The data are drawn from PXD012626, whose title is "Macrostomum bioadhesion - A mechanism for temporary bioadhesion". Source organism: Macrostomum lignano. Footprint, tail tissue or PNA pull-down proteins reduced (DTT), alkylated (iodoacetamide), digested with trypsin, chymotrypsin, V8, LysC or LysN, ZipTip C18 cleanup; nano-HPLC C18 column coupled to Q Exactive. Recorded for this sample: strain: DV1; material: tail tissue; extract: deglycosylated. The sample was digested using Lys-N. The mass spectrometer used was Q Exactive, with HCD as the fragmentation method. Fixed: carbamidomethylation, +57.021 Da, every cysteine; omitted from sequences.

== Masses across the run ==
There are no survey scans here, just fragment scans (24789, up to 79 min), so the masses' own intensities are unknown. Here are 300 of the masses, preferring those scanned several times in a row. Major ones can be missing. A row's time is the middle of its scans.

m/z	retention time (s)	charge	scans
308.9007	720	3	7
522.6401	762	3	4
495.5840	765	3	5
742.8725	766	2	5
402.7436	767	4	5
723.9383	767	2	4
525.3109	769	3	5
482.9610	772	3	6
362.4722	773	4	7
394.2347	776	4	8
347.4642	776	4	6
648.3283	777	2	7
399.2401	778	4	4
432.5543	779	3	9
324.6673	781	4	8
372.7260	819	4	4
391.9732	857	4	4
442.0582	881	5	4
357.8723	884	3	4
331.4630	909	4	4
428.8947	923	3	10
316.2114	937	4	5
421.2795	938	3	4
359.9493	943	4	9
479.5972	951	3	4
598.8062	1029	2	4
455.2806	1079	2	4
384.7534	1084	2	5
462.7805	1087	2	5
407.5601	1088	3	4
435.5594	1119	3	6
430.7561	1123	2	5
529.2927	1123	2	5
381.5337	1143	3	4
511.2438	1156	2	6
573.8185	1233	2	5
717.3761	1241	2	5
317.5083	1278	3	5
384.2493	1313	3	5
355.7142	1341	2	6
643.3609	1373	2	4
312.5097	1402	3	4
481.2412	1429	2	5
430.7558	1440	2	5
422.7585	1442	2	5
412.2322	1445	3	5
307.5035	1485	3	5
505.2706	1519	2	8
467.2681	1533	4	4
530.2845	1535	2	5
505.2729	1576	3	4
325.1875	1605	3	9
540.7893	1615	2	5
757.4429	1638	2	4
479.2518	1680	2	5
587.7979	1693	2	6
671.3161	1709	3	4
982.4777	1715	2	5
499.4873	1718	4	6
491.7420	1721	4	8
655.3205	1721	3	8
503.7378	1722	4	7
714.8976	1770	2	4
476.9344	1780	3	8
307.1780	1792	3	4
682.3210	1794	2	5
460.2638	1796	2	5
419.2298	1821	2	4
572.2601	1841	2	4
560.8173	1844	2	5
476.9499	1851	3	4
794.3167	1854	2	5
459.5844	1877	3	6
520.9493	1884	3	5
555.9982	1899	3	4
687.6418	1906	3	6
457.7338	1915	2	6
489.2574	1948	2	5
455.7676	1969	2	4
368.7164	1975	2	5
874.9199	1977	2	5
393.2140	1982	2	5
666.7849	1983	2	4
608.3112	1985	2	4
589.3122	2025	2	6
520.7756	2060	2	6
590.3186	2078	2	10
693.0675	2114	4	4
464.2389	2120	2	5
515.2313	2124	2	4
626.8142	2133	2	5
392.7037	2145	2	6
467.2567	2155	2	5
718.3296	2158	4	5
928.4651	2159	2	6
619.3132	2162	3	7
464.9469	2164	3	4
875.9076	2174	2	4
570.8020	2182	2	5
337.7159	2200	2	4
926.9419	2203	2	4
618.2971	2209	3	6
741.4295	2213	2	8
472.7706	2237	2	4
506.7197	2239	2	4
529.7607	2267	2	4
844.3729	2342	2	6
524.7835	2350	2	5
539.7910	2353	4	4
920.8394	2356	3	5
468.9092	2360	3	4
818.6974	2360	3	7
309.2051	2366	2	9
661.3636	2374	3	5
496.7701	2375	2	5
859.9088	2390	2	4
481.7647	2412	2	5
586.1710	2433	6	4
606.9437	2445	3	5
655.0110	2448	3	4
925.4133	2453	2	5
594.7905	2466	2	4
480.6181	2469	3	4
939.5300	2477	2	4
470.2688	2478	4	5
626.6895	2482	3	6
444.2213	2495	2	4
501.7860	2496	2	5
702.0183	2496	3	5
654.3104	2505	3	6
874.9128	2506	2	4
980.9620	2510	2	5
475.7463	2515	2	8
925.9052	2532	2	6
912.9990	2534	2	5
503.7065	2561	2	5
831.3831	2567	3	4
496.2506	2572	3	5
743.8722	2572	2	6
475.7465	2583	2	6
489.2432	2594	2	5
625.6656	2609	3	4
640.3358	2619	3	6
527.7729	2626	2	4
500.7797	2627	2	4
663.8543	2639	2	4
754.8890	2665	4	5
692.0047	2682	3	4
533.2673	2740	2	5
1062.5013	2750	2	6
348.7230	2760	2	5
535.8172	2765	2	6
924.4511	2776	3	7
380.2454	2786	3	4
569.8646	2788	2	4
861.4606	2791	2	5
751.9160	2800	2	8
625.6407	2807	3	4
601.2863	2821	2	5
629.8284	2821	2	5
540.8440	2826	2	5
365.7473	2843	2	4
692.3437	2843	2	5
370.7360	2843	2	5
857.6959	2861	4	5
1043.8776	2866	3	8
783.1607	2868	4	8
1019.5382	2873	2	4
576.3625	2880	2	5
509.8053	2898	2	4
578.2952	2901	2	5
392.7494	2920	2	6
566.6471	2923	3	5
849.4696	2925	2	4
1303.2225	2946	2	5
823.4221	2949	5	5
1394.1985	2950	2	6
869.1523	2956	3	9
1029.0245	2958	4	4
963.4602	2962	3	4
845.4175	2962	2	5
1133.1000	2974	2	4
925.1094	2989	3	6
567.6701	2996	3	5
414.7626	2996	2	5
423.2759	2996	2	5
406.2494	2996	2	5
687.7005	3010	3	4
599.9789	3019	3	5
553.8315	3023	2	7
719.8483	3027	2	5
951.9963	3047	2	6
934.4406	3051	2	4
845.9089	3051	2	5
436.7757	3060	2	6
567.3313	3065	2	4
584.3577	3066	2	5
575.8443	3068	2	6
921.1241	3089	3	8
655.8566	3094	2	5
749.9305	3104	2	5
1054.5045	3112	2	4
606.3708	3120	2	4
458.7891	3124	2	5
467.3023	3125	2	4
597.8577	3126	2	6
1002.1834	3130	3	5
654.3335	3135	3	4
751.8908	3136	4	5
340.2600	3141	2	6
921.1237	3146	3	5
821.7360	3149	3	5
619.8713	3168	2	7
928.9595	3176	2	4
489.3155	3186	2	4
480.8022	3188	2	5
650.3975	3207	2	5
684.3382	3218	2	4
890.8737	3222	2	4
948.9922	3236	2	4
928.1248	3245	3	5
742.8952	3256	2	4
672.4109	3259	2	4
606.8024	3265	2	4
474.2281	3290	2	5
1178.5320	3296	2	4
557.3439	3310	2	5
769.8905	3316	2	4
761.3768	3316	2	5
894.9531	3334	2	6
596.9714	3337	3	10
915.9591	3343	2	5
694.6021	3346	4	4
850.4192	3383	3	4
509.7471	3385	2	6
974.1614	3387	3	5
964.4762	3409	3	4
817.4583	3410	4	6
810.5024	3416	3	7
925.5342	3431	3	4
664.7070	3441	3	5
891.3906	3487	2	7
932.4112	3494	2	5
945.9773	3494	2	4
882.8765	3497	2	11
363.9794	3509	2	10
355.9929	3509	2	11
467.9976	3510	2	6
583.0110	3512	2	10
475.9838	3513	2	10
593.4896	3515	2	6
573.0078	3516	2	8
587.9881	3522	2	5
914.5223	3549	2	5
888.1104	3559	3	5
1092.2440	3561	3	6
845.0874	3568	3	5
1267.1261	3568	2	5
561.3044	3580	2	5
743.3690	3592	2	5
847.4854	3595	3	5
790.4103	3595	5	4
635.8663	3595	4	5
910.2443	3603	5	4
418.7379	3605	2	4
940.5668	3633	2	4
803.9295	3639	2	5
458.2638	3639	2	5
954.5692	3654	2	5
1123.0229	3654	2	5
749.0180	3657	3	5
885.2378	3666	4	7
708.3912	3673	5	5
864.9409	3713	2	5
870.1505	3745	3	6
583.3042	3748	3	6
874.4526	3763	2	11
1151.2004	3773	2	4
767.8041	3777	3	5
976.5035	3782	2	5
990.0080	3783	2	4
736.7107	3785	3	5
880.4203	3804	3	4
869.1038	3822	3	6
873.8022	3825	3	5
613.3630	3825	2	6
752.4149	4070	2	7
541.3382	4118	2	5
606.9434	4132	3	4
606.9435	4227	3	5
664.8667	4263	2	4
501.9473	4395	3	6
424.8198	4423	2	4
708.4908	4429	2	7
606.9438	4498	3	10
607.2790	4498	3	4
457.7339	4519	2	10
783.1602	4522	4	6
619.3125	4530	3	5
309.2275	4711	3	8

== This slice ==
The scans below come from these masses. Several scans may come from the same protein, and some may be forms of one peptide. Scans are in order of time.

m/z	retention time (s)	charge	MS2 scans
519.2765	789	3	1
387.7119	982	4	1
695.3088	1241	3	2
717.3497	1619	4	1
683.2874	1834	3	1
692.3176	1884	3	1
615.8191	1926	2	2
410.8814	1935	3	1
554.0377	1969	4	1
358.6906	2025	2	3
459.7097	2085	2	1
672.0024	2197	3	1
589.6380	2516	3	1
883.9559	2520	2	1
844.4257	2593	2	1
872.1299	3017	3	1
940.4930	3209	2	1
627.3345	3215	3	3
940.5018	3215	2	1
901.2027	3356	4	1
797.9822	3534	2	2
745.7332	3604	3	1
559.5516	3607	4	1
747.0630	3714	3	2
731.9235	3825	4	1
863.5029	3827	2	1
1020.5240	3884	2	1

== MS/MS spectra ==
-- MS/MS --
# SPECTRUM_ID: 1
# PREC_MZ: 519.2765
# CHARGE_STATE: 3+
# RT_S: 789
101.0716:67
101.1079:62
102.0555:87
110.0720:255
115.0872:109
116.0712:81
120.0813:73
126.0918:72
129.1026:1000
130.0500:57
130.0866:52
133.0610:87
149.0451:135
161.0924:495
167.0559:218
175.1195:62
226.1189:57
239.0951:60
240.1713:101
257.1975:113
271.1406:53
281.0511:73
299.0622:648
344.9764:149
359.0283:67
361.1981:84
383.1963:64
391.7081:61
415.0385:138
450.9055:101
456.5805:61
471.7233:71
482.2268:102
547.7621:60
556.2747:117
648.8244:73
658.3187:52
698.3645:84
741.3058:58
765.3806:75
Interpreted peaks:
- 101.1079: a(1)
- 129.1026: b(2)^2
- 161.0924: y(2)
- 240.1713: b(2)-NH3
- 257.1975: b(2)
- 271.1406: int(NGV)
- 361.1981: b(7)-NH3^2
- 482.2268: int(PPTAD)
- 698.3645: b(14)^2
First choice: KKPPTADSGDKNGVAA [60%]

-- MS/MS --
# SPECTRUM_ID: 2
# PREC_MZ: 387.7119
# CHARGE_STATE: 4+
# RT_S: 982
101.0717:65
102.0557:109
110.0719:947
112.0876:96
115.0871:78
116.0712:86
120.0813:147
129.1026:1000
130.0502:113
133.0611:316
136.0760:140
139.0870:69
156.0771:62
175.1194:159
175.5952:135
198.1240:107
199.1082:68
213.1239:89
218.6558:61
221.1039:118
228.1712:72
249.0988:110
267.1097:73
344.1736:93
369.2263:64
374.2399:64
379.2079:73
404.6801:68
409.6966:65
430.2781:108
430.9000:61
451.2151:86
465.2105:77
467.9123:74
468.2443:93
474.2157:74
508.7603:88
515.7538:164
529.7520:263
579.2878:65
Interpreted peaks:
- 102.0557: imm E
- 110.0719: imm H
- 112.0876: imm R-NH3
- 133.0611: y(1)
- 374.2399: y(3)
- 404.6801: b(6)-NH3^2
- 430.9000: y(10)^3
- 529.7520: b(8)-NH3^2
- 579.2878: b(9)-NH3^2
First choice: KEHNCRIHVKLN [70%]

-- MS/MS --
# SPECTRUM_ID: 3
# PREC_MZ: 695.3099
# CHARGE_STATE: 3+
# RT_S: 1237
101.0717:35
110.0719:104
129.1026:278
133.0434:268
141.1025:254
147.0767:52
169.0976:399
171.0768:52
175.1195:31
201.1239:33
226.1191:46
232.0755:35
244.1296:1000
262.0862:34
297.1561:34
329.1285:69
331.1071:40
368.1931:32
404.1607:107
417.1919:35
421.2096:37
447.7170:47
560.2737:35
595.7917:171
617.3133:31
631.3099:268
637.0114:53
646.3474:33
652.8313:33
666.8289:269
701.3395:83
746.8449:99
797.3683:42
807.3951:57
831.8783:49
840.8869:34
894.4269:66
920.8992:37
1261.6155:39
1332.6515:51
Interpreted peaks:
- 101.0717: imm Q
- 110.0719: imm H
- 133.0434: imm C(cam)
- 141.1025: int(PA-CO)
- 147.0767: y(2)
- 169.0976: int(PA)
- 226.1191: y(3)-H2O
- 232.0755: int(AC)
- 244.1296: y(3)
- 262.0862: int(CT)
- 297.1561: int(PAGA)
- 329.1285: int(CPA)
- 368.1931: int(PAGAA)
- 404.1607: y(4)
- 417.1919: b(3)
- 447.7170: b(8)^2
- 560.2737: b(11)^2
- 595.7917: b(12)^2
- 631.3099: b(13)^2
- 666.8289: b(14)^2
- 746.8449: b(15)^2
- 797.3683: b(16)^2
- 807.3951: b(7)
- 831.8783: b(17)-H2O^2
- 840.8869: b(17)^2
- 894.4269: b(8)
- 920.8992: b(18)^2
- 1261.6155: b(13)
- 1332.6515: b(14)
First choice: KCQPGHVSPAGAAACTSCPAG [99%]

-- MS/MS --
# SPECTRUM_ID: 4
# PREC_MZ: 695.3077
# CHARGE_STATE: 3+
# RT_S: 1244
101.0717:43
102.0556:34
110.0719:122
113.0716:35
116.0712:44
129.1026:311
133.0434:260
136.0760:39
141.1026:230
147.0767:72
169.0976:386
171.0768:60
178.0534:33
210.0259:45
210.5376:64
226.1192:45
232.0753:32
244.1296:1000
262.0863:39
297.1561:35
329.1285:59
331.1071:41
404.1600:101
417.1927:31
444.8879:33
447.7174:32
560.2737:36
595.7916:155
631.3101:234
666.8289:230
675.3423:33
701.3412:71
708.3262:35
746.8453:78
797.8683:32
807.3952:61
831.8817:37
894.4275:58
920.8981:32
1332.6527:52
Same precursor as scan 3 and at about the same time. The peaks in common include that scan's b(13)^2, b(14), b(14)^2, b(15)^2, b(18)^2, y(2), y(3) and y(4).
Interpreted peaks:
- 101.0717: imm Q
- 110.0719: imm H
- 133.0434: imm C(cam)
- 141.1026: int(PA-CO)
- 147.0767: y(2)
- 169.0976: int(PA)
- 226.1192: y(3)-H2O
- 232.0753: int(AC)
- 244.1296: y(3)
- 262.0863: int(CT)
- 297.1561: int(PAGA)
- 329.1285: int(CPA)
- 404.1600: y(4)
- 417.1927: b(3)
- 447.7174: b(8)^2
- 560.2737: b(11)^2
- 595.7916: b(12)^2
- 631.3101: b(13)^2
- 666.8289: b(14)^2
- 708.3262: b(6)
- 746.8453: b(15)^2
- 807.3952: b(7)
- 831.8817: b(17)-H2O^2
- 894.4275: b(8)
- 920.8981: b(18)^2
- 1332.6527: b(14)
First choice: KCQPGHVSPAGAAACTSCPAG [99%]

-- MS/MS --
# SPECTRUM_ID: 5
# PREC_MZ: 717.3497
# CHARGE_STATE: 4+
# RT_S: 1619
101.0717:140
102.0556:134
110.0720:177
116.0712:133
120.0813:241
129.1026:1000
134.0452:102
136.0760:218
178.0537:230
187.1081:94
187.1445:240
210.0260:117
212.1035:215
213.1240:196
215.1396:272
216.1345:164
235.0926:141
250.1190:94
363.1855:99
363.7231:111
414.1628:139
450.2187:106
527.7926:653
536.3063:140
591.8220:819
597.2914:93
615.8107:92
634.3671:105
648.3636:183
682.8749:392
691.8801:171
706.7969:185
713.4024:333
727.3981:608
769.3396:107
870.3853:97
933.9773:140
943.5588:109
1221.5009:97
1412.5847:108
Interpreted peaks:
- 101.0717: imm Q
- 102.0556: imm E
- 120.0813: imm F
- 134.0452: y(1)
- 212.1035: int(PN)
- 216.1345: int(SK)
- 235.0926: y(2)
- 363.1855: y(3)
- 363.7231: b(6)^2
- 414.1628: int(PNSD)
- 450.2187: y(4)
- 527.7926: b(10)^2
- 591.8220: b(11)^2
- 597.2914: y(5)
- 648.3636: b(12)^2
- 682.8749: b(13)-H2O^2
- 691.8801: b(13)^2
- 706.7969: y(13)^2
- 727.3981: b(14)^2
- 769.3396: y(7)
- 870.3853: y(8)
- 933.9773: b(18)^2
- 1412.5847: y(13)
First choice: KRRAVDAAADQISAPNSDETGDFSKTD as its M+1 isotope [99%]

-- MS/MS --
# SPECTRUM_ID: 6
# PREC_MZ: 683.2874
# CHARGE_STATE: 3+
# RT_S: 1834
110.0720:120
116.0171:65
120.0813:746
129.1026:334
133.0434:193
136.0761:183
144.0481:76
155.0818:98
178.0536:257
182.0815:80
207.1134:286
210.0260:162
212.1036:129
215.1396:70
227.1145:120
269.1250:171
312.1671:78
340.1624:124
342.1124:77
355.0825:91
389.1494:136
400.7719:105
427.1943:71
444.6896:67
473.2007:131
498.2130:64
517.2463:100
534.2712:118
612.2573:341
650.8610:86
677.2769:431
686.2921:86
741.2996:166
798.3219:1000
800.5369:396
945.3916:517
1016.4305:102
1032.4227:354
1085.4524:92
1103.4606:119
Interpreted peaks:
- 120.0813: imm F
- 133.0434: imm C(cam)
- 136.0761: imm Y
- 155.0818: int(PG)
- 182.0815: y(1)
- 212.1036: int(PGG)
- 269.1250: int(PGGG)
- 340.1624: int(PGGGA)
- 342.1124: y(2)
- 389.1494: int(CDL)
- 427.1943: int(PGGGAS)
- 444.6896: b(8)^2
- 473.2007: b(9)^2
- 498.2130: y(3)
- 517.2463: b(4)
- 612.2573: y(4)
- 677.2769: b(5)
- 686.2921: y(13)^2
- 741.2996: y(5)
- 798.3219: y(6)
- 945.3916: b(9)
- 1016.4305: b(10)
- 1032.4227: y(8)
- 1085.4524: b(11)-H2O
- 1103.4606: b(11)
First choice: KCDLCPGGGASFGENRCY [99%]

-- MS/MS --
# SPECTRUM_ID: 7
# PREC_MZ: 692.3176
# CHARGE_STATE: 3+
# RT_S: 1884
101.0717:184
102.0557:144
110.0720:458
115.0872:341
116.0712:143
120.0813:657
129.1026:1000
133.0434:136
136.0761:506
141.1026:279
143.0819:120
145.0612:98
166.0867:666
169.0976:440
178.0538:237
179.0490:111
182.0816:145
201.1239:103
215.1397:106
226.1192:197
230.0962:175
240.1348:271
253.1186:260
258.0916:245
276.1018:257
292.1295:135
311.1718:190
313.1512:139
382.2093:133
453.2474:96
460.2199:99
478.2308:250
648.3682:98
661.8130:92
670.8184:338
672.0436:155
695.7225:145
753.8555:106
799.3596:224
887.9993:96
Interpreted peaks:
- 102.0557: imm E
- 120.0813: imm F
- 133.0434: imm C(cam)
- 166.0867: y(1)
- 226.1192: int(PAG)
- 253.1186: y(2)
- 292.1295: y(3)-H2O
- 313.1512: int(PAGS)
- 460.2199: y(5)-H2O
- 478.2308: y(5)
- 661.8130: b(12)-H2O^2
- 670.8184: b(12)^2
- 799.3596: b(14)^2
First choice: KFSSRSGSIECTPCPAGSF [60%]

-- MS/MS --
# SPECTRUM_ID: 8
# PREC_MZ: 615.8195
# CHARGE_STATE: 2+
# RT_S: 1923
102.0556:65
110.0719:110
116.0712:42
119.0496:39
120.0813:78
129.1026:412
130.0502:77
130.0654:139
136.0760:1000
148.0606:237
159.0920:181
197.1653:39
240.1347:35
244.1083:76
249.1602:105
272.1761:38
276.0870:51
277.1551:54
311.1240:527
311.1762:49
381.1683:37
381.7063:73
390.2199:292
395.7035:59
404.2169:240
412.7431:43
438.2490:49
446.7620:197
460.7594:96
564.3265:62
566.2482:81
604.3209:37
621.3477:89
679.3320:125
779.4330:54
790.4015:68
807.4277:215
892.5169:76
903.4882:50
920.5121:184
Interpreted peaks:
- 102.0556: imm E
- 110.0719: imm H
- 130.0502: y(1)-H2O
- 136.0760: imm Y
- 148.0606: y(1)
- 159.0920: imm W
- 244.1083: int(GW)
- 249.1602: int(IY-CO)
- 277.1551: int(IY)
- 311.1240: y(2)
- 311.1762: b(6)^2
- 381.1683: int(HGW)
- 395.7035: b(7)-NH3^2
- 404.2169: b(7)^2
- 460.7594: b(8)^2
- 564.3265: b(5)
- 604.3209: b(6)-NH3
- 621.3477: b(6)
- 779.4330: a(7)
- 790.4015: b(7)-NH3
- 807.4277: b(7)
- 892.5169: a(8)
- 903.4882: b(8)-NH3
- 920.5121: b(8)
First choice: KLANHGWIYE [99%]

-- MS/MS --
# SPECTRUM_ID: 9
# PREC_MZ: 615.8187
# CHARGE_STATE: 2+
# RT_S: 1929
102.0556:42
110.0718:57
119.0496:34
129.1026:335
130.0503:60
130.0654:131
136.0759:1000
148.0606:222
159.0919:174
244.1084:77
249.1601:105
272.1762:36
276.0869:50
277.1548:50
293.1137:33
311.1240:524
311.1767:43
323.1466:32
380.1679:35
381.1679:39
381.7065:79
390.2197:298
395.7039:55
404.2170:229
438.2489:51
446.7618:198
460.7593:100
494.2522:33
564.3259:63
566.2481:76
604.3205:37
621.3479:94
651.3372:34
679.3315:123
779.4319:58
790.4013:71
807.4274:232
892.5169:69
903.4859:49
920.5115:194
The same precursor as scan 8 and at about the same time. The peaks in common include that scan's b(6), b(6)^2, b(7), b(7)^2, b(8), b(8)^2, y(1) and y(2).
Interpreted peaks:
- 102.0556: imm E
- 110.0718: imm H
- 130.0503: y(1)-H2O
- 136.0759: imm Y
- 148.0606: y(1)
- 159.0919: imm W
- 244.1084: int(GW)
- 249.1601: int(IY-CO)
- 277.1548: int(IY)
- 293.1137: y(2)-H2O
- 311.1240: y(2)
- 311.1767: b(6)^2
- 323.1466: int(ANH)
- 380.1679: int(ANHG)
- 381.1679: int(HGW)
- 395.7039: b(7)-NH3^2
- 404.2170: b(7)^2
- 460.7593: b(8)^2
- 494.2522: int(HGWI)
- 564.3259: b(5)
- 604.3205: b(6)-NH3
- 621.3479: b(6)
- 779.4319: a(7)
- 790.4013: b(7)-NH3
- 807.4274: b(7)
- 892.5169: a(8)
- 903.4859: b(8)-NH3
- 920.5115: b(8)
First choice: KLANHGWIYE [99%]

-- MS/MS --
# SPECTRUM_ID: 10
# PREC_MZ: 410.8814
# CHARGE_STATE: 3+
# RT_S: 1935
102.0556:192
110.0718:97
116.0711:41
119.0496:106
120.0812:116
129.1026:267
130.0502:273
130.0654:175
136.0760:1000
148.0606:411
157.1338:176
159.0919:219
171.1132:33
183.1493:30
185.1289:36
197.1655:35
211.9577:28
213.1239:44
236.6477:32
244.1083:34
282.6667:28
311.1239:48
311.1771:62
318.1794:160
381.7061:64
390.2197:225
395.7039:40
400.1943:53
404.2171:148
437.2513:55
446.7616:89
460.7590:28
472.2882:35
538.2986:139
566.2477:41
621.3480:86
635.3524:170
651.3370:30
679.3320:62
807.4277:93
Same neutral mass as scan 9, at another charge and at about the same time. Shared peaks include that scan's b(6), b(6)^2, b(7), b(7)^2, b(8)^2, y(1) and y(2).
Interpreted peaks:
- 102.0556: imm E
- 110.0718: imm H
- 130.0502: y(1)-H2O
- 136.0760: imm Y
- 148.0606: y(1)
- 157.1338: int(LA-CO)
- 159.0919: imm W
- 185.1289: int(LA)
- 244.1083: int(GW)
- 282.6667: b(5)^2
- 311.1239: y(2)
- 311.1771: b(6)^2
- 395.7039: b(7)-NH3^2
- 404.2171: b(7)^2
- 460.7590: b(8)^2
- 621.3480: b(6)
- 807.4277: b(7)
First choice: KLANHGWIYE [99%]

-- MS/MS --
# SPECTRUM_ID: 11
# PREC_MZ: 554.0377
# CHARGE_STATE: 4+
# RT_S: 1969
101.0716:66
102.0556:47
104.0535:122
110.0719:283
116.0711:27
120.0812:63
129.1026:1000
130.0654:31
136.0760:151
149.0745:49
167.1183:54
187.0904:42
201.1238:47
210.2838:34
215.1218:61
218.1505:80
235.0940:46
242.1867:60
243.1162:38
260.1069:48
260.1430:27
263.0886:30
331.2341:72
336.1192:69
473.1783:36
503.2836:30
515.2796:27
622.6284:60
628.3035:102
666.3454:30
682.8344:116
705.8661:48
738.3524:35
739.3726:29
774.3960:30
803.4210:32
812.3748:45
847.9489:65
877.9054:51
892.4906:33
Interpreted peaks:
- 101.0716: imm Q
- 102.0556: imm E
- 104.0535: imm M
- 110.0719: imm H
- 136.0760: imm Y
- 187.0904: b(3)-H2O^2
- 201.1238: y(2)-NH3
- 215.1218: y(4)-NH3^2
- 218.1505: y(2)
- 243.1162: b(2)-NH3
- 260.1430: b(2)
- 331.2341: y(3)
- 336.1192: int(YGD)
- 473.1783: int(HYGD)
- 503.2836: y(5)
- 628.3035: b(16)^3
- 666.3454: y(6)
- 705.8661: b(12)^2
- 774.3960: b(13)^2
- 847.9489: y(15)^2
First choice: KMMQPGRPLLEEHYGDLKA [90%]

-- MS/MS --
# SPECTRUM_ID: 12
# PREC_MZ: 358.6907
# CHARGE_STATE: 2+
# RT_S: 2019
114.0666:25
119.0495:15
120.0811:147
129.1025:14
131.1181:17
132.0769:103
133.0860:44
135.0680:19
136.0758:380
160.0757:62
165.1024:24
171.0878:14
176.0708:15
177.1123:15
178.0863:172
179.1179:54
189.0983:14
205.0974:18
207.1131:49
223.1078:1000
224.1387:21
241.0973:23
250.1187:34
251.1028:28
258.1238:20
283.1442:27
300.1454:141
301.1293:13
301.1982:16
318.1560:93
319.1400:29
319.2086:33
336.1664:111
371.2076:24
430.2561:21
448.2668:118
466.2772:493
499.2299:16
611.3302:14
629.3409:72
Interpreted peaks: none made
First choice: unknown

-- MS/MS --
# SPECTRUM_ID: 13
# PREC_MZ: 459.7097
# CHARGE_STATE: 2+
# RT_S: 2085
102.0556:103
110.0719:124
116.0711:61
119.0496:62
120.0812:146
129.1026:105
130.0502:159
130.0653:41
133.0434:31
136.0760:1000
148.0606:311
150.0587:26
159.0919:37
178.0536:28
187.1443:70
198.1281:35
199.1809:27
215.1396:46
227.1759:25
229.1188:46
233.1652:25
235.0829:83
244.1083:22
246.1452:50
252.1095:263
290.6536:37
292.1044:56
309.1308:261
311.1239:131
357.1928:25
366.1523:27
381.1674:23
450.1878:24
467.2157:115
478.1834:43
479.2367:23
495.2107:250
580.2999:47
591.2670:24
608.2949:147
Relative to scan 10, this peptide measures about 312.22 Da lighter. Shared peaks include scan 10's y(1) and y(2). Moved by the same mass: scan 10's b(6) to 309.1308 (b(3) here), b(7) to 495.2107 (b(4) here).
Interpreted peaks:
- 102.0556: imm E
- 110.0719: imm H
- 130.0502: y(1)-H2O
- 136.0760: imm Y
- 148.0606: y(1)
- 159.0919: imm W
- 235.0829: b(2)-NH3
- 244.1083: int(GW)
- 252.1095: b(2)
- 292.1044: b(3)-NH3
- 309.1308: b(3)
- 311.1239: y(2)
- 357.1928: int(GWI)
- 381.1674: int(HGW)
- 467.2157: a(4)
- 478.1834: b(4)-NH3
- 495.2107: b(4)
- 580.2999: a(5)
- 591.2670: b(5)-NH3
- 608.2949: b(5)
First choice: NHGWIYE [99%]

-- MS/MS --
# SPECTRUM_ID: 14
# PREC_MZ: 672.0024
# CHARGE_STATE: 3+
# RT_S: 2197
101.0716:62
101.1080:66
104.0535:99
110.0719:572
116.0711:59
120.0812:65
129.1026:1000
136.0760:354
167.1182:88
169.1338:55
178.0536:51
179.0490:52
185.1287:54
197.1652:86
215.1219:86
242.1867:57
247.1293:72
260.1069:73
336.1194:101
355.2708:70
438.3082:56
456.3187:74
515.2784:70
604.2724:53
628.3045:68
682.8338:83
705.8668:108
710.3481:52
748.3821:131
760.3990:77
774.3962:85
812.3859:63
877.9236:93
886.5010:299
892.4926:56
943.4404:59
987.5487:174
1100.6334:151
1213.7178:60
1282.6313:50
Relative to scan 11, the neutral mass is about 199.14 Da lighter. The peaks in common include scan 11's b(12)^2 and b(13)^2. Shifted by that mass, divided by the ion's charge: scan 11's y(15)^2 to 748.3821 (y(13)^2 here).
Interpreted peaks:
- 101.0716: imm Q
- 101.1080: a(1)
- 104.0535: imm M
- 110.0719: imm H
- 136.0760: imm Y
- 247.1293: y(2)
- 336.1194: int(YGD)
- 604.2724: y(5)
- 705.8668: b(12)^2
- 748.3821: y(13)^2
- 774.3962: b(13)^2
- 812.3859: b(7)-NH3
- 877.9236: y(15)^2
First choice: KMMQPGRPLLEEHYGDL [90%]
Looks chimeric with: KLITPSVVSERL, 2+, precursor 671.41. Ions: b(2) 242.1867, b(3) 355.2708, b(4) 456.3187, y(8) 886.5010, y(9) 987.5487, y(10) 1100.6334, y(11) 1213.7178

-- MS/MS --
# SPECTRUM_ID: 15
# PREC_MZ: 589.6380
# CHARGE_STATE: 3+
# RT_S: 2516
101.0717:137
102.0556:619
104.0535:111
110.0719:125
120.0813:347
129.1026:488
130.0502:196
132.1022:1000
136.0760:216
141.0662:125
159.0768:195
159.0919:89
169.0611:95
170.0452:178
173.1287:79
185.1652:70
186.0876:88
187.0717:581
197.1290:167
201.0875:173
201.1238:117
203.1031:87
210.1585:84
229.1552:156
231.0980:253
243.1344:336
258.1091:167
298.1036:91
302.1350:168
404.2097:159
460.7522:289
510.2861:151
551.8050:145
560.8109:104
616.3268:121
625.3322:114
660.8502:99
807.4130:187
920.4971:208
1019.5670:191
Interpreted peaks:
- 101.0717: imm Q
- 102.0556: imm E
- 110.0719: imm H
- 132.1022: y(1)
- 210.1585: b(2)-H2O
- 243.1344: y(2)-H2O
- 258.1091: int(DAA)
- 302.1350: int(TEA)
- 404.2097: b(8)^2
- 460.7522: b(9)^2
- 510.2861: b(10)^2
- 551.8050: b(11)-H2O^2
- 560.8109: b(11)^2
- 616.3268: b(12)-H2O^2
- 625.3322: b(12)^2
- 660.8502: b(13)^2
- 807.4130: b(8)
- 920.4971: b(9)
- 1019.5670: b(10)
First choice: KVHDAAGQLVTEAEGEL [90%]

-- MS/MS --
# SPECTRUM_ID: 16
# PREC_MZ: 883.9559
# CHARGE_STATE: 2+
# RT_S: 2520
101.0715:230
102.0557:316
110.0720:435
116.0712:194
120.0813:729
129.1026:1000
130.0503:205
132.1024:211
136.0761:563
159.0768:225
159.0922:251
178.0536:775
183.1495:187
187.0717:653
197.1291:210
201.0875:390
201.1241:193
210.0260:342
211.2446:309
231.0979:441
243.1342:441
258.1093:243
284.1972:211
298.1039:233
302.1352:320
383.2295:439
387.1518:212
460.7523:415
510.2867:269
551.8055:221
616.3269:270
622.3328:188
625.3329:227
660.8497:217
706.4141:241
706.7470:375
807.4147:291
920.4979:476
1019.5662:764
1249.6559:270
Same neutral mass as scan 15, in a different charge state and at about the same time. Recurring here: scan 15's b(8), b(9), b(9)^2, b(10), b(10)^2, b(12)^2, b(13)^2 and y(1).
Interpreted peaks:
- 101.0715: imm Q
- 102.0557: imm E
- 110.0720: imm H
- 132.1024: y(1)
- 243.1342: y(2)-H2O
- 258.1093: int(DAA)
- 302.1352: int(TEA)
- 387.1518: int(EAEG)
- 460.7523: b(9)^2
- 510.2867: b(10)^2
- 551.8055: b(11)-H2O^2
- 616.3269: b(12)-H2O^2
- 622.3328: b(6)
- 625.3329: b(12)^2
- 660.8497: b(13)^2
- 807.4147: b(8)
- 920.4979: b(9)
- 1019.5662: b(10)
- 1249.6559: b(12)
First choice: KVHDAAGQLVTEAEGEL [90%]

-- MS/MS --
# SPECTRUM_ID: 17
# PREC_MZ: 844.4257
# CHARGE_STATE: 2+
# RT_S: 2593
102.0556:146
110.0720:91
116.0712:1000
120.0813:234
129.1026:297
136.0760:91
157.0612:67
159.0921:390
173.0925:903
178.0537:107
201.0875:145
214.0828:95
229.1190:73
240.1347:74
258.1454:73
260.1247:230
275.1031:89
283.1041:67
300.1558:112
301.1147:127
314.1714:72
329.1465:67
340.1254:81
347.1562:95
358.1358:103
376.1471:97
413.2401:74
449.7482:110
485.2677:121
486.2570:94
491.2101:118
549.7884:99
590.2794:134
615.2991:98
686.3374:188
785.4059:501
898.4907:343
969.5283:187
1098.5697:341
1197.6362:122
Interpreted peaks:
- 102.0556: imm E
- 116.0712: y(1)
- 173.0925: y(2)
- 201.0875: int(EA)
- 229.1190: int(EV)
- 240.1347: b(2)-H2O
- 258.1454: b(2)
- 260.1247: y(3)
- 300.1558: int(VEA)
- 314.1714: int(IAE)
- 329.1465: y(4)-H2O
- 347.1562: y(4)
- 413.2401: int(EAVI)
- 449.7482: b(8)^2
- 485.2677: b(9)^2
- 486.2570: b(4)
- 491.2101: y(6)
- 549.7884: b(10)^2
- 590.2794: y(7)
- 615.2991: b(5)
- 686.3374: b(6)
- 785.4059: b(7)
- 898.4907: b(8)
- 969.5283: b(9)
- 1098.5697: b(10)
- 1197.6362: b(11)
First choice: KEEVEAVIAEVGSSSGP [99%]

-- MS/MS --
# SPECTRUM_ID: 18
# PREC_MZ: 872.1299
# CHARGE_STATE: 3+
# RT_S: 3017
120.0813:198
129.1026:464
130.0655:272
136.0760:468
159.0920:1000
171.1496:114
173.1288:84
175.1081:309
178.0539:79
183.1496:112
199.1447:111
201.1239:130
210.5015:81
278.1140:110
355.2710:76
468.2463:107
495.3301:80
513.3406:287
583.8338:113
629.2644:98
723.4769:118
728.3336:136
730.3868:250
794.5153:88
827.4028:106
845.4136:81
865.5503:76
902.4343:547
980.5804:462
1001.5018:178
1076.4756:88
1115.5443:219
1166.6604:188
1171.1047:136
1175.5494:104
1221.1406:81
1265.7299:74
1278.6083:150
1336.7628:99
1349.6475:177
Interpreted peaks:
- 136.0760: imm Y
- 159.0920: imm W
- 171.1496: int(VV-CO)
- 173.1288: int(LS-CO)
- 175.1081: y(2)
- 199.1447: int(VV)
- 201.1239: int(LS)
- 278.1140: int(YN)
- 355.2710: b(3)
- 468.2463: int(PIAAD)
- 495.3301: b(5)-H2O
- 513.3406: b(5)
- 583.8338: b(11)^2
- 723.4769: b(7)
- 730.3868: y(7)
- 794.5153: b(8)
- 827.4028: y(8)-H2O
- 845.4136: y(8)
- 865.5503: b(9)
- 902.4343: y(9)
- 980.5804: b(10)
- 1001.5018: y(10)
- 1115.5443: y(11)
- 1166.6604: b(11)
- 1171.1047: b(22)^2
- 1265.7299: b(12)
- 1278.6083: y(12)
- 1336.7628: b(13)
- 1349.6475: y(13)
First choice: KLLSAPIAADWVAYNVGDNRGEVVG [99%]

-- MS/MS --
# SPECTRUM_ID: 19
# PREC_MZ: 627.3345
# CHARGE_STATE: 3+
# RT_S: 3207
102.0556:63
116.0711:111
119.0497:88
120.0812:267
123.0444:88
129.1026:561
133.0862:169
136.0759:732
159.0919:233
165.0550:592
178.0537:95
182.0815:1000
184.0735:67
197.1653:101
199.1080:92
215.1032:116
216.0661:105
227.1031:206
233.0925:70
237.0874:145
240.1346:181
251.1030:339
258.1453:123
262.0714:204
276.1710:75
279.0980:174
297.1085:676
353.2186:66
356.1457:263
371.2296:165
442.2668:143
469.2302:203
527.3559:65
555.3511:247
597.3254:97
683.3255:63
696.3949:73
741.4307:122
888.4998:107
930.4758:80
Interpreted peaks:
- 102.0556: imm E
- 120.0812: imm F
- 136.0759: imm Y
- 159.0919: imm W
- 182.0815: y(1)
- 199.1080: int(PE-CO)
- 215.1032: int(VD)
- 227.1031: int(PE)
- 240.1346: b(2)-H2O
- 258.1453: b(2)
- 276.1710: int(FK)
- 279.0980: y(2)-H2O
- 297.1085: y(2)
- 353.2186: b(3)-H2O
- 356.1457: int(PEE)
- 371.2296: b(3)
- 442.2668: b(4)
- 469.2302: int(PEEL)
- 527.3559: a(5)
- 555.3511: b(5)
- 683.3255: int(PEELVD)
- 741.4307: b(6)
- 888.4998: b(7)
First choice: KEIALWFKPEELVDY [99%]

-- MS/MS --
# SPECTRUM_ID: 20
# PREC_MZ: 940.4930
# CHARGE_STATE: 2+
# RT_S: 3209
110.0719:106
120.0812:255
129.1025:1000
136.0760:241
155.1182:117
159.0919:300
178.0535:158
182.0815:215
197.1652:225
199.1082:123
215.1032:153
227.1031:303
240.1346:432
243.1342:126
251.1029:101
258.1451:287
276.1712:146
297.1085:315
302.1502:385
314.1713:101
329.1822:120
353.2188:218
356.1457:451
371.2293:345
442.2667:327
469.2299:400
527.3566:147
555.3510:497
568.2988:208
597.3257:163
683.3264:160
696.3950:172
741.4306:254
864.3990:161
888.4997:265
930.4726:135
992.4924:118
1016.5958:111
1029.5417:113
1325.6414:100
The same neutral mass as scan 19, in a different charge state and at about the same time. The peaks in common include that scan's b(2), b(3), b(4), b(5), b(6), b(7), y(1) and y(2).
Interpreted peaks:
- 120.0812: imm F
- 136.0760: imm Y
- 159.0919: imm W
- 182.0815: y(1)
- 199.1082: int(PE-CO)
- 215.1032: int(VD)
- 227.1031: int(PE)
- 240.1346: b(2)-H2O
- 243.1342: int(EI)
- 258.1451: b(2)
- 276.1712: int(FK)
- 297.1085: y(2)
- 314.1713: int(EIA)
- 353.2188: b(3)-H2O
- 356.1457: int(PEE)
- 371.2293: b(3)
- 442.2667: b(4)
- 469.2299: int(PEEL)
- 527.3566: a(5)
- 555.3510: b(5)
- 568.2988: int(PEELV)
- 683.3264: int(PEELVD)
- 741.4306: b(6)
- 864.3990: y(7)
- 888.4997: b(7)
- 992.4924: y(8)
- 1016.5958: b(8)
- 1325.6414: y(10)
First choice: KEIALWFKPEELVDY [90%]

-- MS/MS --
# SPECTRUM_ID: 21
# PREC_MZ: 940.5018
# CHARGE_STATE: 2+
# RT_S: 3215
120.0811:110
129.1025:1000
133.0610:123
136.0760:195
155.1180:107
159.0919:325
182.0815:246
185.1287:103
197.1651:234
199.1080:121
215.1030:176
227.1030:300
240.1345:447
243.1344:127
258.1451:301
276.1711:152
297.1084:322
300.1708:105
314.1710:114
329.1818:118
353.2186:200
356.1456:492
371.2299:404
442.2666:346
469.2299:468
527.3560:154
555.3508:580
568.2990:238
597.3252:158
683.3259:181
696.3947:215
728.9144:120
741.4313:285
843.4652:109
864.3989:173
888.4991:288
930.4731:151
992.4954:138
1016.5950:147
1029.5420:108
The same neutral mass as scan 19, in a different charge state and at about the same time. Recurring here: that scan's b(2), b(3), b(4), b(5), b(6), b(7), y(1) and y(2).
Interpreted peaks:
- 120.0811: imm F
- 136.0760: imm Y
- 159.0919: imm W
- 182.0815: y(1)
- 185.1287: int(IA)
- 199.1080: int(PE-CO)
- 215.1030: int(VD)
- 227.1030: int(PE)
- 240.1345: b(2)-H2O
- 243.1344: int(EI)
- 258.1451: b(2)
- 276.1711: int(FK)
- 297.1084: y(2)
- 300.1708: int(LW)
- 314.1710: int(EIA)
- 353.2186: b(3)-H2O
- 356.1456: int(PEE)
- 371.2299: b(3)
- 442.2666: b(4)
- 469.2299: int(PEEL)
- 527.3560: a(5)
- 555.3508: b(5)
- 568.2990: int(PEELV)
- 683.3259: int(PEELVD)
- 741.4313: b(6)
- 864.3989: y(7)
- 888.4991: b(7)
- 992.4954: y(8)
- 1016.5950: b(8)
First choice: KEIALWFKPEELVDY [99%]

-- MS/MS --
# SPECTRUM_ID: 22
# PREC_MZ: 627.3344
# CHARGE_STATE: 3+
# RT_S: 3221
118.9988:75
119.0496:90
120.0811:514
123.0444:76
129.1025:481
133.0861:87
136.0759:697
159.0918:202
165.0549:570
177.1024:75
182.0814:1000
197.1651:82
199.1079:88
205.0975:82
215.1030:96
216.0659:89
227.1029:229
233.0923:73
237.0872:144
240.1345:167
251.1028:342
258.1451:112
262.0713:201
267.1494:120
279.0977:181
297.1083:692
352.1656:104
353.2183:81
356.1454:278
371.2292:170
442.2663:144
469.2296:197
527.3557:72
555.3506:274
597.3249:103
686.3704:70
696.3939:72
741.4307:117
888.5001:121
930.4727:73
Same precursor as scan 19 and at about the same time. The peaks in common include that scan's b(2), b(3), b(4), b(5), b(6), b(7), y(1) and y(2).
Interpreted peaks:
- 120.0811: imm F
- 136.0759: imm Y
- 159.0918: imm W
- 182.0814: y(1)
- 199.1079: int(PE-CO)
- 215.1030: int(VD)
- 227.1029: int(PE)
- 240.1345: b(2)-H2O
- 258.1451: b(2)
- 279.0977: y(2)-H2O
- 297.1083: y(2)
- 353.2183: b(3)-H2O
- 356.1454: int(PEE)
- 371.2292: b(3)
- 442.2663: b(4)
- 469.2296: int(PEEL)
- 527.3557: a(5)
- 555.3506: b(5)
- 686.3704: b(11)^2
- 741.4307: b(6)
- 888.5001: b(7)
First choice: KEIALWFKPEELVDY [99%]

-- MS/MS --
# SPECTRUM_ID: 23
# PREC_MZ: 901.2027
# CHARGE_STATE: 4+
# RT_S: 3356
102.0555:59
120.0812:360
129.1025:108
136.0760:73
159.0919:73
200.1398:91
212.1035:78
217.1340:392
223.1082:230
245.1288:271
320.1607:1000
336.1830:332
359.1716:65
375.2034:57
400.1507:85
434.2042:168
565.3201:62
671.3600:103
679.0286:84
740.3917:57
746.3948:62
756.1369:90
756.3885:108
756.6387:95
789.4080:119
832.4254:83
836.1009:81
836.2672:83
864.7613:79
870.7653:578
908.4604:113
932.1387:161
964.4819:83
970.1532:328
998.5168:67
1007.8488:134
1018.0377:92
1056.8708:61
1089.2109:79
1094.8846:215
Interpreted peaks:
- 102.0555: imm E
- 120.0812: imm F
- 212.1035: int(NP)
- 217.1340: int(PF-CO)
- 223.1082: y(2)
- 245.1288: int(PF)
- 320.1607: y(3)
- 336.1830: b(5)^2
- 359.1716: int(FNP)
- 375.2034: int(NLF)
- 434.2042: y(4)
- 565.3201: b(14)^3
- 671.3600: b(5)
- 679.0286: b(17)^3
- 746.3948: b(19)^3
- 789.4080: b(20)^3
- 832.4254: b(21)^3
- 870.7653: b(22)^3
- 908.4604: b(23)^3
- 932.1387: b(24)^3
- 970.1532: b(25)^3
- 1007.8488: b(26)^3
- 1018.0377: b(17)^2
- 1056.8708: b(27)^3
- 1094.8846: b(28)^3
First choice: KRRDDQPTIRVTNLPEDTTEEDLANLFNPFG [90%]

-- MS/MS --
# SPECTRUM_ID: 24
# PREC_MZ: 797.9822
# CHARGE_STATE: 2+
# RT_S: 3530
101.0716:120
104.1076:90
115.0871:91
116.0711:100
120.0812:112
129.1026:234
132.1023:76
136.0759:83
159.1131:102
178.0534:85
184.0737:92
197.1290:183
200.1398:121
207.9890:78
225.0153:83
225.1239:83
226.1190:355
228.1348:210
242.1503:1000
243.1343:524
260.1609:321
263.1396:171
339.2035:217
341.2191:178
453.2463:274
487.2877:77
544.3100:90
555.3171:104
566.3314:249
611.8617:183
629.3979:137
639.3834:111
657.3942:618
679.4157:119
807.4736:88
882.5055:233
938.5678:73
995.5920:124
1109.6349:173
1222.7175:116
Interpreted peaks:
- 101.0716: imm Q
- 132.1023: y(1)
- 242.1503: y(2)-H2O
- 243.1343: y(2)-NH3
- 260.1609: y(2)
- 339.2035: int(LPQ)
- 341.2191: int(INL)
- 453.2463: int(PQIN)
- 487.2877: b(5)
- 544.3100: b(6)
- 555.3171: b(11)^2
- 566.3314: int(PQINL)
- 611.8617: b(12)^2
- 629.3979: a(7)
- 639.3834: b(7)-H2O
- 657.3942: b(7)
- 679.4157: int(PQINLL)
- 882.5055: b(9)
- 938.5678: y(8)
- 995.5920: b(10)
- 1109.6349: b(11)
- 1222.7175: b(12)
First choice: KSSIAGLPQINLLQL [99%]

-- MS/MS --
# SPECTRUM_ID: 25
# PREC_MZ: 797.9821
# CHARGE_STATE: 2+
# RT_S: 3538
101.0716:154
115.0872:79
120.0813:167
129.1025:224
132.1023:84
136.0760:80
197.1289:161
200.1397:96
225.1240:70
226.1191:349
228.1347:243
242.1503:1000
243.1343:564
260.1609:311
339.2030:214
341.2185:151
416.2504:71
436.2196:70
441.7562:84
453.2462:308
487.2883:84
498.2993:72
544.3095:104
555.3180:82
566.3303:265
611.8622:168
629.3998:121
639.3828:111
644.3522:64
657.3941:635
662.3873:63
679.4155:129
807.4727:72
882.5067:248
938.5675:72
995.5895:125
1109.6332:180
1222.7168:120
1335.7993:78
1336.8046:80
Same precursor as scan 24 and at about the same time. Recurring here: scan 24's b(10), b(11), b(11)^2, b(12), b(12)^2, y(1), y(2) and y(8).
Interpreted peaks:
- 101.0716: imm Q
- 132.1023: y(1)
- 200.1397: int(IN-CO)
- 226.1191: int(PQ)
- 228.1347: int(IN)
- 242.1503: y(2)-H2O
- 243.1343: y(2)-NH3
- 260.1609: y(2)
- 339.2030: int(LPQ)
- 341.2185: int(INL)
- 416.2504: b(4)
- 441.7562: b(9)^2
- 453.2462: int(PQIN)
- 487.2883: b(5)
- 498.2993: b(10)^2
- 544.3095: b(6)
- 555.3180: b(11)^2
- 566.3303: int(PQINL)
- 611.8622: b(12)^2
- 629.3998: a(7)
- 639.3828: b(7)-H2O
- 657.3941: b(7)
- 679.4155: int(PQINLL)
- 882.5067: b(9)
- 938.5675: y(8)
- 995.5895: b(10)
- 1109.6332: b(11)
- 1222.7168: b(12)
- 1335.7993: b(13)
- 1336.8046: b(13) M+1
First choice: KSSIAGLPQINLLQL [99%]

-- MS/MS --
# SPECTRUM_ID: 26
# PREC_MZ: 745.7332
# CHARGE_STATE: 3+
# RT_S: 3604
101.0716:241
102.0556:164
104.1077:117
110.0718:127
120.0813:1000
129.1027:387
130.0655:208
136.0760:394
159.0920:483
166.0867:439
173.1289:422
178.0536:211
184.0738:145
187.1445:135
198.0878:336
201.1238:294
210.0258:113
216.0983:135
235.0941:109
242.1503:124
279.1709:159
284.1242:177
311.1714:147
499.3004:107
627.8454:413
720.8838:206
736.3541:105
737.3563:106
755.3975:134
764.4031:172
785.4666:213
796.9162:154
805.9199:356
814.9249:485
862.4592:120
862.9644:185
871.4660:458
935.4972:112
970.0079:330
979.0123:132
Interpreted peaks:
- 101.0716: imm Q
- 120.0813: imm F
- 159.0920: imm W
- 166.0867: y(1)
- 173.1289: int(SL-CO)
- 198.0878: int(QS-H2O)
- 201.1238: int(SL)
- 216.0983: int(QS)
- 242.1503: int(LQ)
- 279.1709: y(2)
- 284.1242: int(PAD)
- 499.3004: b(4)
- 627.8454: b(12)^2
- 720.8838: b(13)^2
- 755.3975: b(14)-H2O^2
- 764.4031: b(14)^2
- 785.4666: b(7)
- 805.9199: b(15)-H2O^2
- 814.9249: b(15)^2
- 862.4592: b(16)-H2O^2
- 862.9644: b(16)-H2O^2 M+1
- 871.4660: b(16)^2
- 935.4972: b(17)^2
- 970.0079: b(18)-H2O^2
- 979.0123: b(18)^2
First choice: KRVDASKPADSVWSTLQSLF [99%]

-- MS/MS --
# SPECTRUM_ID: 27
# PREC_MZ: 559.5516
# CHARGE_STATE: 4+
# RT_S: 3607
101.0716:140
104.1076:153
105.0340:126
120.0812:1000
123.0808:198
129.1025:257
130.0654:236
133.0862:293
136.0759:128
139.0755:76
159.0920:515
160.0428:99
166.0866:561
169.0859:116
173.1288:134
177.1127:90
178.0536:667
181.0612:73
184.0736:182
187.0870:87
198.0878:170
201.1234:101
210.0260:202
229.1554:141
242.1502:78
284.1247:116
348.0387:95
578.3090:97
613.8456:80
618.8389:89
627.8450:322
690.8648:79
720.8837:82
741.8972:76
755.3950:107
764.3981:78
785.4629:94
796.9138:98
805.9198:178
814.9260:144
The same neutral mass as scan 26, at another charge and at about the same time. Shared peaks include scan 26's b(7), b(12)^2, b(13)^2, b(14)^2, b(15)^2 and y(1).
Interpreted peaks:
- 101.0716: imm Q
- 120.0812: imm F
- 159.0920: imm W
- 166.0866: y(1)
- 173.1288: int(SL-CO)
- 201.1234: int(SL)
- 242.1502: int(LQ)
- 284.1247: int(PAD)
- 578.3090: b(11)^2
- 618.8389: b(12)-H2O^2
- 627.8450: b(12)^2
- 720.8837: b(13)^2
- 755.3950: b(14)-H2O^2
- 764.3981: b(14)^2
- 785.4629: b(7)
- 805.9198: b(15)-H2O^2
- 814.9260: b(15)^2
First choice: KRVDASKPADSVWSTLQSLF [90%]

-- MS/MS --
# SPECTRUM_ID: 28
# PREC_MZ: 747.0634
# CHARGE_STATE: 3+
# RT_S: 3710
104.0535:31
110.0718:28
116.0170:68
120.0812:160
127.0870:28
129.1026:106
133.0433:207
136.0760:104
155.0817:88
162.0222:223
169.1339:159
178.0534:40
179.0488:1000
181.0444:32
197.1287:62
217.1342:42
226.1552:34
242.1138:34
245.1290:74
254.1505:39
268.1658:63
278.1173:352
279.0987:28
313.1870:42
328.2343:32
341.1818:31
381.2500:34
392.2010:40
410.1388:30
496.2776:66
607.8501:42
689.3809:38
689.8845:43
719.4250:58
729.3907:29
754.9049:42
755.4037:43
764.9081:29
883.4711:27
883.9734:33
Interpreted peaks:
- 104.0535: imm M
- 120.0812: imm F
- 127.0870: int(PG-CO)
- 133.0433: imm C(cam)
- 136.0760: imm Y
- 155.0817: int(PG)
- 169.1339: int(PV-CO)
- 179.0488: y(1)
- 197.1287: int(PV)
- 217.1342: int(PF-CO)
- 226.1552: int(KP)
- 242.1138: int(SGP)
- 245.1290: int(PF)
- 254.1505: int(GPV)
- 268.1658: int(PGL)
- 278.1173: y(2)
- 279.0987: int(DY)
- 328.2343: b(3)
- 341.1818: int(SGPV)
- 381.2500: int(PGLI)
- 410.1388: int(DYM)
- 496.2776: int(PGLID)
- 607.8501: b(11)^2
- 689.3809: b(12)^2
- 689.8845: b(12)^2 M+1
- 719.4250: b(6)
- 754.9049: b(13)^2
- 755.4037: b(13)^2 M+1
- 883.4711: b(16)^2
- 883.9734: b(16)^2 M+1
First choice: KAKPFFPGLIDYMLSGPVVC [90%]

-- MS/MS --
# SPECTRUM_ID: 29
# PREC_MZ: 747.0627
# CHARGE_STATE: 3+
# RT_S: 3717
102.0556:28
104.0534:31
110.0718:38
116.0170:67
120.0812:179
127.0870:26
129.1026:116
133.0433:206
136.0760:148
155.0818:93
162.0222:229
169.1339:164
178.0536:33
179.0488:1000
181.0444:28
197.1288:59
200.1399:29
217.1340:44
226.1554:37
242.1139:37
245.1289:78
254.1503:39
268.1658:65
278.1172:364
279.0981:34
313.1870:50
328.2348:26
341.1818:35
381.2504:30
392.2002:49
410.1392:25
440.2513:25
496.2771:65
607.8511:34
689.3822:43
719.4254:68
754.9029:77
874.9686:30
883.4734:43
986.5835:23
Same precursor as scan 28 and at about the same time. The peaks in common include that scan's b(3), b(6), b(11)^2, b(12)^2, b(13)^2, b(16)^2, y(1) and y(2).
Interpreted peaks:
- 104.0534: imm M
- 120.0812: imm F
- 127.0870: int(PG-CO)
- 133.0433: imm C(cam)
- 136.0760: imm Y
- 155.0818: int(PG)
- 169.1339: int(PV-CO)
- 179.0488: y(1)
- 197.1288: int(PV)
- 200.1399: b(2)
- 217.1340: int(PF-CO)
- 226.1554: int(KP)
- 242.1139: int(SGP)
- 245.1289: int(PF)
- 254.1503: int(GPV)
- 268.1658: int(PGL)
- 278.1172: y(2)
- 279.0981: int(DY)
- 328.2348: b(3)
- 341.1818: int(SGPV)
- 381.2504: int(PGLI)
- 392.2002: int(PFF)
- 410.1392: int(DYM)
- 496.2771: int(PGLID)
- 607.8511: b(11)^2
- 689.3822: b(12)^2
- 719.4254: b(6)
- 754.9029: b(13)^2
- 883.4734: b(16)^2
- 986.5835: b(9)
First choice: KAKPFFPGLIDYMLSGPVVC [99%]

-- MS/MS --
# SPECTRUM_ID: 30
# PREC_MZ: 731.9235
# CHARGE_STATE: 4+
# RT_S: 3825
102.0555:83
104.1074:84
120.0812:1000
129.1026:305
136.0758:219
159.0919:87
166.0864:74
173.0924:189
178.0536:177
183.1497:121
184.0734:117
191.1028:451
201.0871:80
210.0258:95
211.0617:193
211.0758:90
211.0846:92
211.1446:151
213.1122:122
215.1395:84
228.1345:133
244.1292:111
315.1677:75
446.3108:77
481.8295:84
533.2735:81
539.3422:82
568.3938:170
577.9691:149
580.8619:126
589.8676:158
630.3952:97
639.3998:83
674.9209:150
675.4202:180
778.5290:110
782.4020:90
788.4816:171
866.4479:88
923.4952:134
Interpreted peaks:
- 120.0812: imm F
- 173.0924: y(2)-H2O
- 183.1497: int(PL-CO)
- 191.1028: y(2)
- 211.1446: int(PL)
- 228.1345: int(LN)
- 244.1292: y(3)-H2O
- 315.1677: int(KDA)
- 446.3108: b(8)^2
- 481.8295: b(9)^2
- 539.3422: b(10)^2
- 568.3938: b(5)
- 580.8619: b(11)-H2O^2
- 589.8676: b(11)^2
- 630.3952: b(12)-H2O^2
- 639.3998: b(12)^2
- 674.9209: b(13)^2
- 675.4202: b(13)^2 M+1
- 778.5290: b(7)
- 788.4816: b(15)^2
First choice: KRALVPLLADTVALNIGLDQVKDAFATA as its M+1 isotope [90%]

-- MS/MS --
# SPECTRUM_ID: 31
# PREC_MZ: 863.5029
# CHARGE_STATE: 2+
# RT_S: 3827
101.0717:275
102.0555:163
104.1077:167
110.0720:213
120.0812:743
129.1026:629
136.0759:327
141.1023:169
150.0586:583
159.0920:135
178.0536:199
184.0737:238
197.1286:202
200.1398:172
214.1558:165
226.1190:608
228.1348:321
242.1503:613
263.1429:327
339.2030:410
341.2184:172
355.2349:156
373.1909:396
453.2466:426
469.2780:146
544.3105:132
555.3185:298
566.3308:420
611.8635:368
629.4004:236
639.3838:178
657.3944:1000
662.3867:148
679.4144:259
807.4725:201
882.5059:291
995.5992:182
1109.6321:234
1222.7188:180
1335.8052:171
Against scan 24, this peptide measures about 131.04 Da heavier. The peaks in common include that scan's b(6), b(7), b(9), b(10), b(11), b(11)^2, b(12) and b(12)^2. Moved by the same mass: that scan's y(1) to 263.1429 (y(2) here).
Interpreted peaks:
- 101.0717: imm Q
- 150.0586: y(1)
- 242.1503: int(IAG)
- 263.1429: y(2)
- 339.2030: int(LPQ)
- 341.2184: int(INL)
- 355.2349: int(LLQ)
- 373.1909: y(3)-H2O
- 453.2466: int(PQIN)
- 469.2780: b(5)-H2O
- 544.3105: b(6)
- 555.3185: b(11)^2
- 566.3308: int(PQINL)
- 611.8635: b(12)^2
- 629.4004: a(7)
- 639.3838: b(7)-H2O
- 657.3944: b(7)
- 679.4144: int(PQINLL)
- 882.5059: b(9)
- 995.5992: b(10)
- 1109.6321: b(11)
- 1222.7188: b(12)
- 1335.8052: b(13)
First choice: KSSIAGLPQINLLQLM [99%]

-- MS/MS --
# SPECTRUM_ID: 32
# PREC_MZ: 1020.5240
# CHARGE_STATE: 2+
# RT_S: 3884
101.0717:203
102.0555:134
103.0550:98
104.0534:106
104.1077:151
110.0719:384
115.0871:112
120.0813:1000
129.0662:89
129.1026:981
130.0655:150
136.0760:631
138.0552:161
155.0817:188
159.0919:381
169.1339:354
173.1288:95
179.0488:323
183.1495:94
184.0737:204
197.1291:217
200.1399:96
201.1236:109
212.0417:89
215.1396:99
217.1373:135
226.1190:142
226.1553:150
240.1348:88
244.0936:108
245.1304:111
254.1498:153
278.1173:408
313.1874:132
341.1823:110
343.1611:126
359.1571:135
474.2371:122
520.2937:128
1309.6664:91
Against scan 29, the neutral mass is about 199.13 Da lighter. The peaks in common include scan 29's y(1) and y(2). Shifted by that mass: scan 29's b(6) to 520.2937 (b(4) here).
Interpreted peaks:
- 104.0534: imm M
- 120.0813: imm F
- 136.0760: imm Y
- 179.0488: y(1)
- 226.1553: b(2)
- 254.1498: int(GPV)
- 278.1173: y(2)
- 341.1823: int(SGPV)
- 474.2371: y(4)
- 520.2937: b(4)
- 1309.6664: b(11)
First choice: KPFFPGLIDYMLSGPVVC [90%]

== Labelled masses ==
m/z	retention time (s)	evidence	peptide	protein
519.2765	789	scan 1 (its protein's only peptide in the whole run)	KKPPTADSGDKNGVAA (uncertain)	very-long-chain (3R)-3-hydroxyacyl-CoA dehydratase (A0A1I8H4G4), if the peptide is right (rests on one peptide)
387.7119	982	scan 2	KEHNCRIHVKLN (uncertain)	C2H2-type domain-containing protein (A0A267GWZ9), if the peptide is right
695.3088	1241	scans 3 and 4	KCQPGHVSPAGAAACTSCPAG	Ephrin_rec_like domain-containing protein (A0A1I8FS73)
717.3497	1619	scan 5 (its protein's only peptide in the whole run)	KRRAVDAAADQISAPNSDETGDFSKTD as its M+1 isotope	Uncharacterized protein (A0A267G8C8) (rests on one peptide)
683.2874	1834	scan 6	KCDLCPGGGASFGENRCY	Ephrin_rec_like domain-containing protein (A0A1I8FS73)
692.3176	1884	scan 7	KFSSRSGSIECTPCPAGSF (uncertain)	Ephrin_rec_like domain-containing protein (A0A1I8FS73), if the peptide is right
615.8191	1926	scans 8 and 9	KLANHGWIYE	Nucleoside diphosphate kinase (A0A267FLE0)
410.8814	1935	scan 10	KLANHGWIYE	Nucleoside diphosphate kinase (A0A267FLE0)
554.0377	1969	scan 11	KMMQPGRPLLEEHYGDLKA	Nucleoside diphosphate kinase (A0A267FLE0)
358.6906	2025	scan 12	unlabelled	-
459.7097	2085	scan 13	NHGWIYE	Nucleoside diphosphate kinase (A0A267FLE0)
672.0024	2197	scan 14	KMMQPGRPLLEEHYGDL	Nucleoside diphosphate kinase (A0A267FLE0)
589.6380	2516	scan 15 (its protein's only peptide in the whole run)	KVHDAAGQLVTEAEGEL	Uncharacterized protein (A0A267G8C8) (rests on one peptide)
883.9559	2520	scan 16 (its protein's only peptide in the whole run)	KVHDAAGQLVTEAEGEL	Uncharacterized protein (A0A267G8C8) (rests on one peptide)
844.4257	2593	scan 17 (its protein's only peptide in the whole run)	KEEVEAVIAEVGSSSGP	Proteasome subunit alpha type (A0A1I8I2Y8) (rests on one peptide)
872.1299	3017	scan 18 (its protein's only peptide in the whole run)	KLLSAPIAADWVAYNVGDNRGEVVG	Acyl-coenzyme A oxidase (A0A1I8JCL7) (rests on one peptide)
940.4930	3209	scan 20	KEIALWFKPEELVDY	Nucleoside diphosphate kinase (A0A267FLE0)
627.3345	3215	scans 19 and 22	KEIALWFKPEELVDY	Nucleoside diphosphate kinase (A0A267FLE0)
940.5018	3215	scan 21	KEIALWFKPEELVDY	Nucleoside diphosphate kinase (A0A267FLE0)
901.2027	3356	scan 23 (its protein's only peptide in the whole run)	KRRDDQPTIRVTNLPEDTTEEDLANLFNPFG	Eukaryotic translation initiation factor 3 subunit G (A0A1I8FWM7) (rests on one peptide)
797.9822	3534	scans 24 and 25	KSSIAGLPQINLLQL	C2H2-type domain-containing protein (A0A267GWZ9)
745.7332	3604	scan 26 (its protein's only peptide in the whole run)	KRVDASKPADSVWSTLQSLF	ADK_lid domain-containing protein (A0A1I8J1K1) (rests on one peptide)
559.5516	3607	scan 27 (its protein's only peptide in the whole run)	KRVDASKPADSVWSTLQSLF	ADK_lid domain-containing protein (A0A1I8J1K1) (rests on one peptide)
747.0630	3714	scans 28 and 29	KAKPFFPGLIDYMLSGPVVC	Nucleoside diphosphate kinase (A0A267FLE0)
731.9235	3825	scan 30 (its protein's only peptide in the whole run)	KRALVPLLADTVALNIGLDQVKDAFATA as its M+1 isotope	Acyl-coenzyme A oxidase (A0A1I8JCL7) (rests on one peptide)
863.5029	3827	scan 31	KSSIAGLPQINLLQLM	C2H2-type domain-containing protein (A0A267GWZ9)
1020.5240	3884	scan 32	KPFFPGLIDYMLSGPVVC	Nucleoside diphosphate kinase (A0A267FLE0)

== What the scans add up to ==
- Scans 3, 4 and 6: 2 peptides of Ephrin_rec_like domain-containing protein (A0A1I8FS73). These scans cover residues 601-621 and 698-715 of its 918 residues. Scan 7 may belong here too.
- Scans 5, 15 and 16: 2 peptides of Uncharacterized protein (BOX15_Mlig010854g1, A0A267G8C8). These scans cover residues 156-199 of its 199 residues.
- Scans 8, 9, 10, 11, 13, 14, 19, 20, 21, 22, 28, 29 and 32: 7 peptides of Nucleoside diphosphate kinase (BOX15_Mlig008873g3, A0A267FLE0). These scans cover residues 44-80 and 133-157 of its 157 residues.
- Scans 18 and 30: 2 peptides of Acyl-coenzyme A oxidase (A0A1I8JCL7). These scans cover residues 352-379 and 608-632 of its 632 residues.
- Scans 24, 25 and 31: 2 peptides of C2H2-type domain-containing protein (BOX15_Mlig024840g1, A0A267GWZ9). These scans cover residues 108-123 of its 350 residues. Scan 2 may belong here too.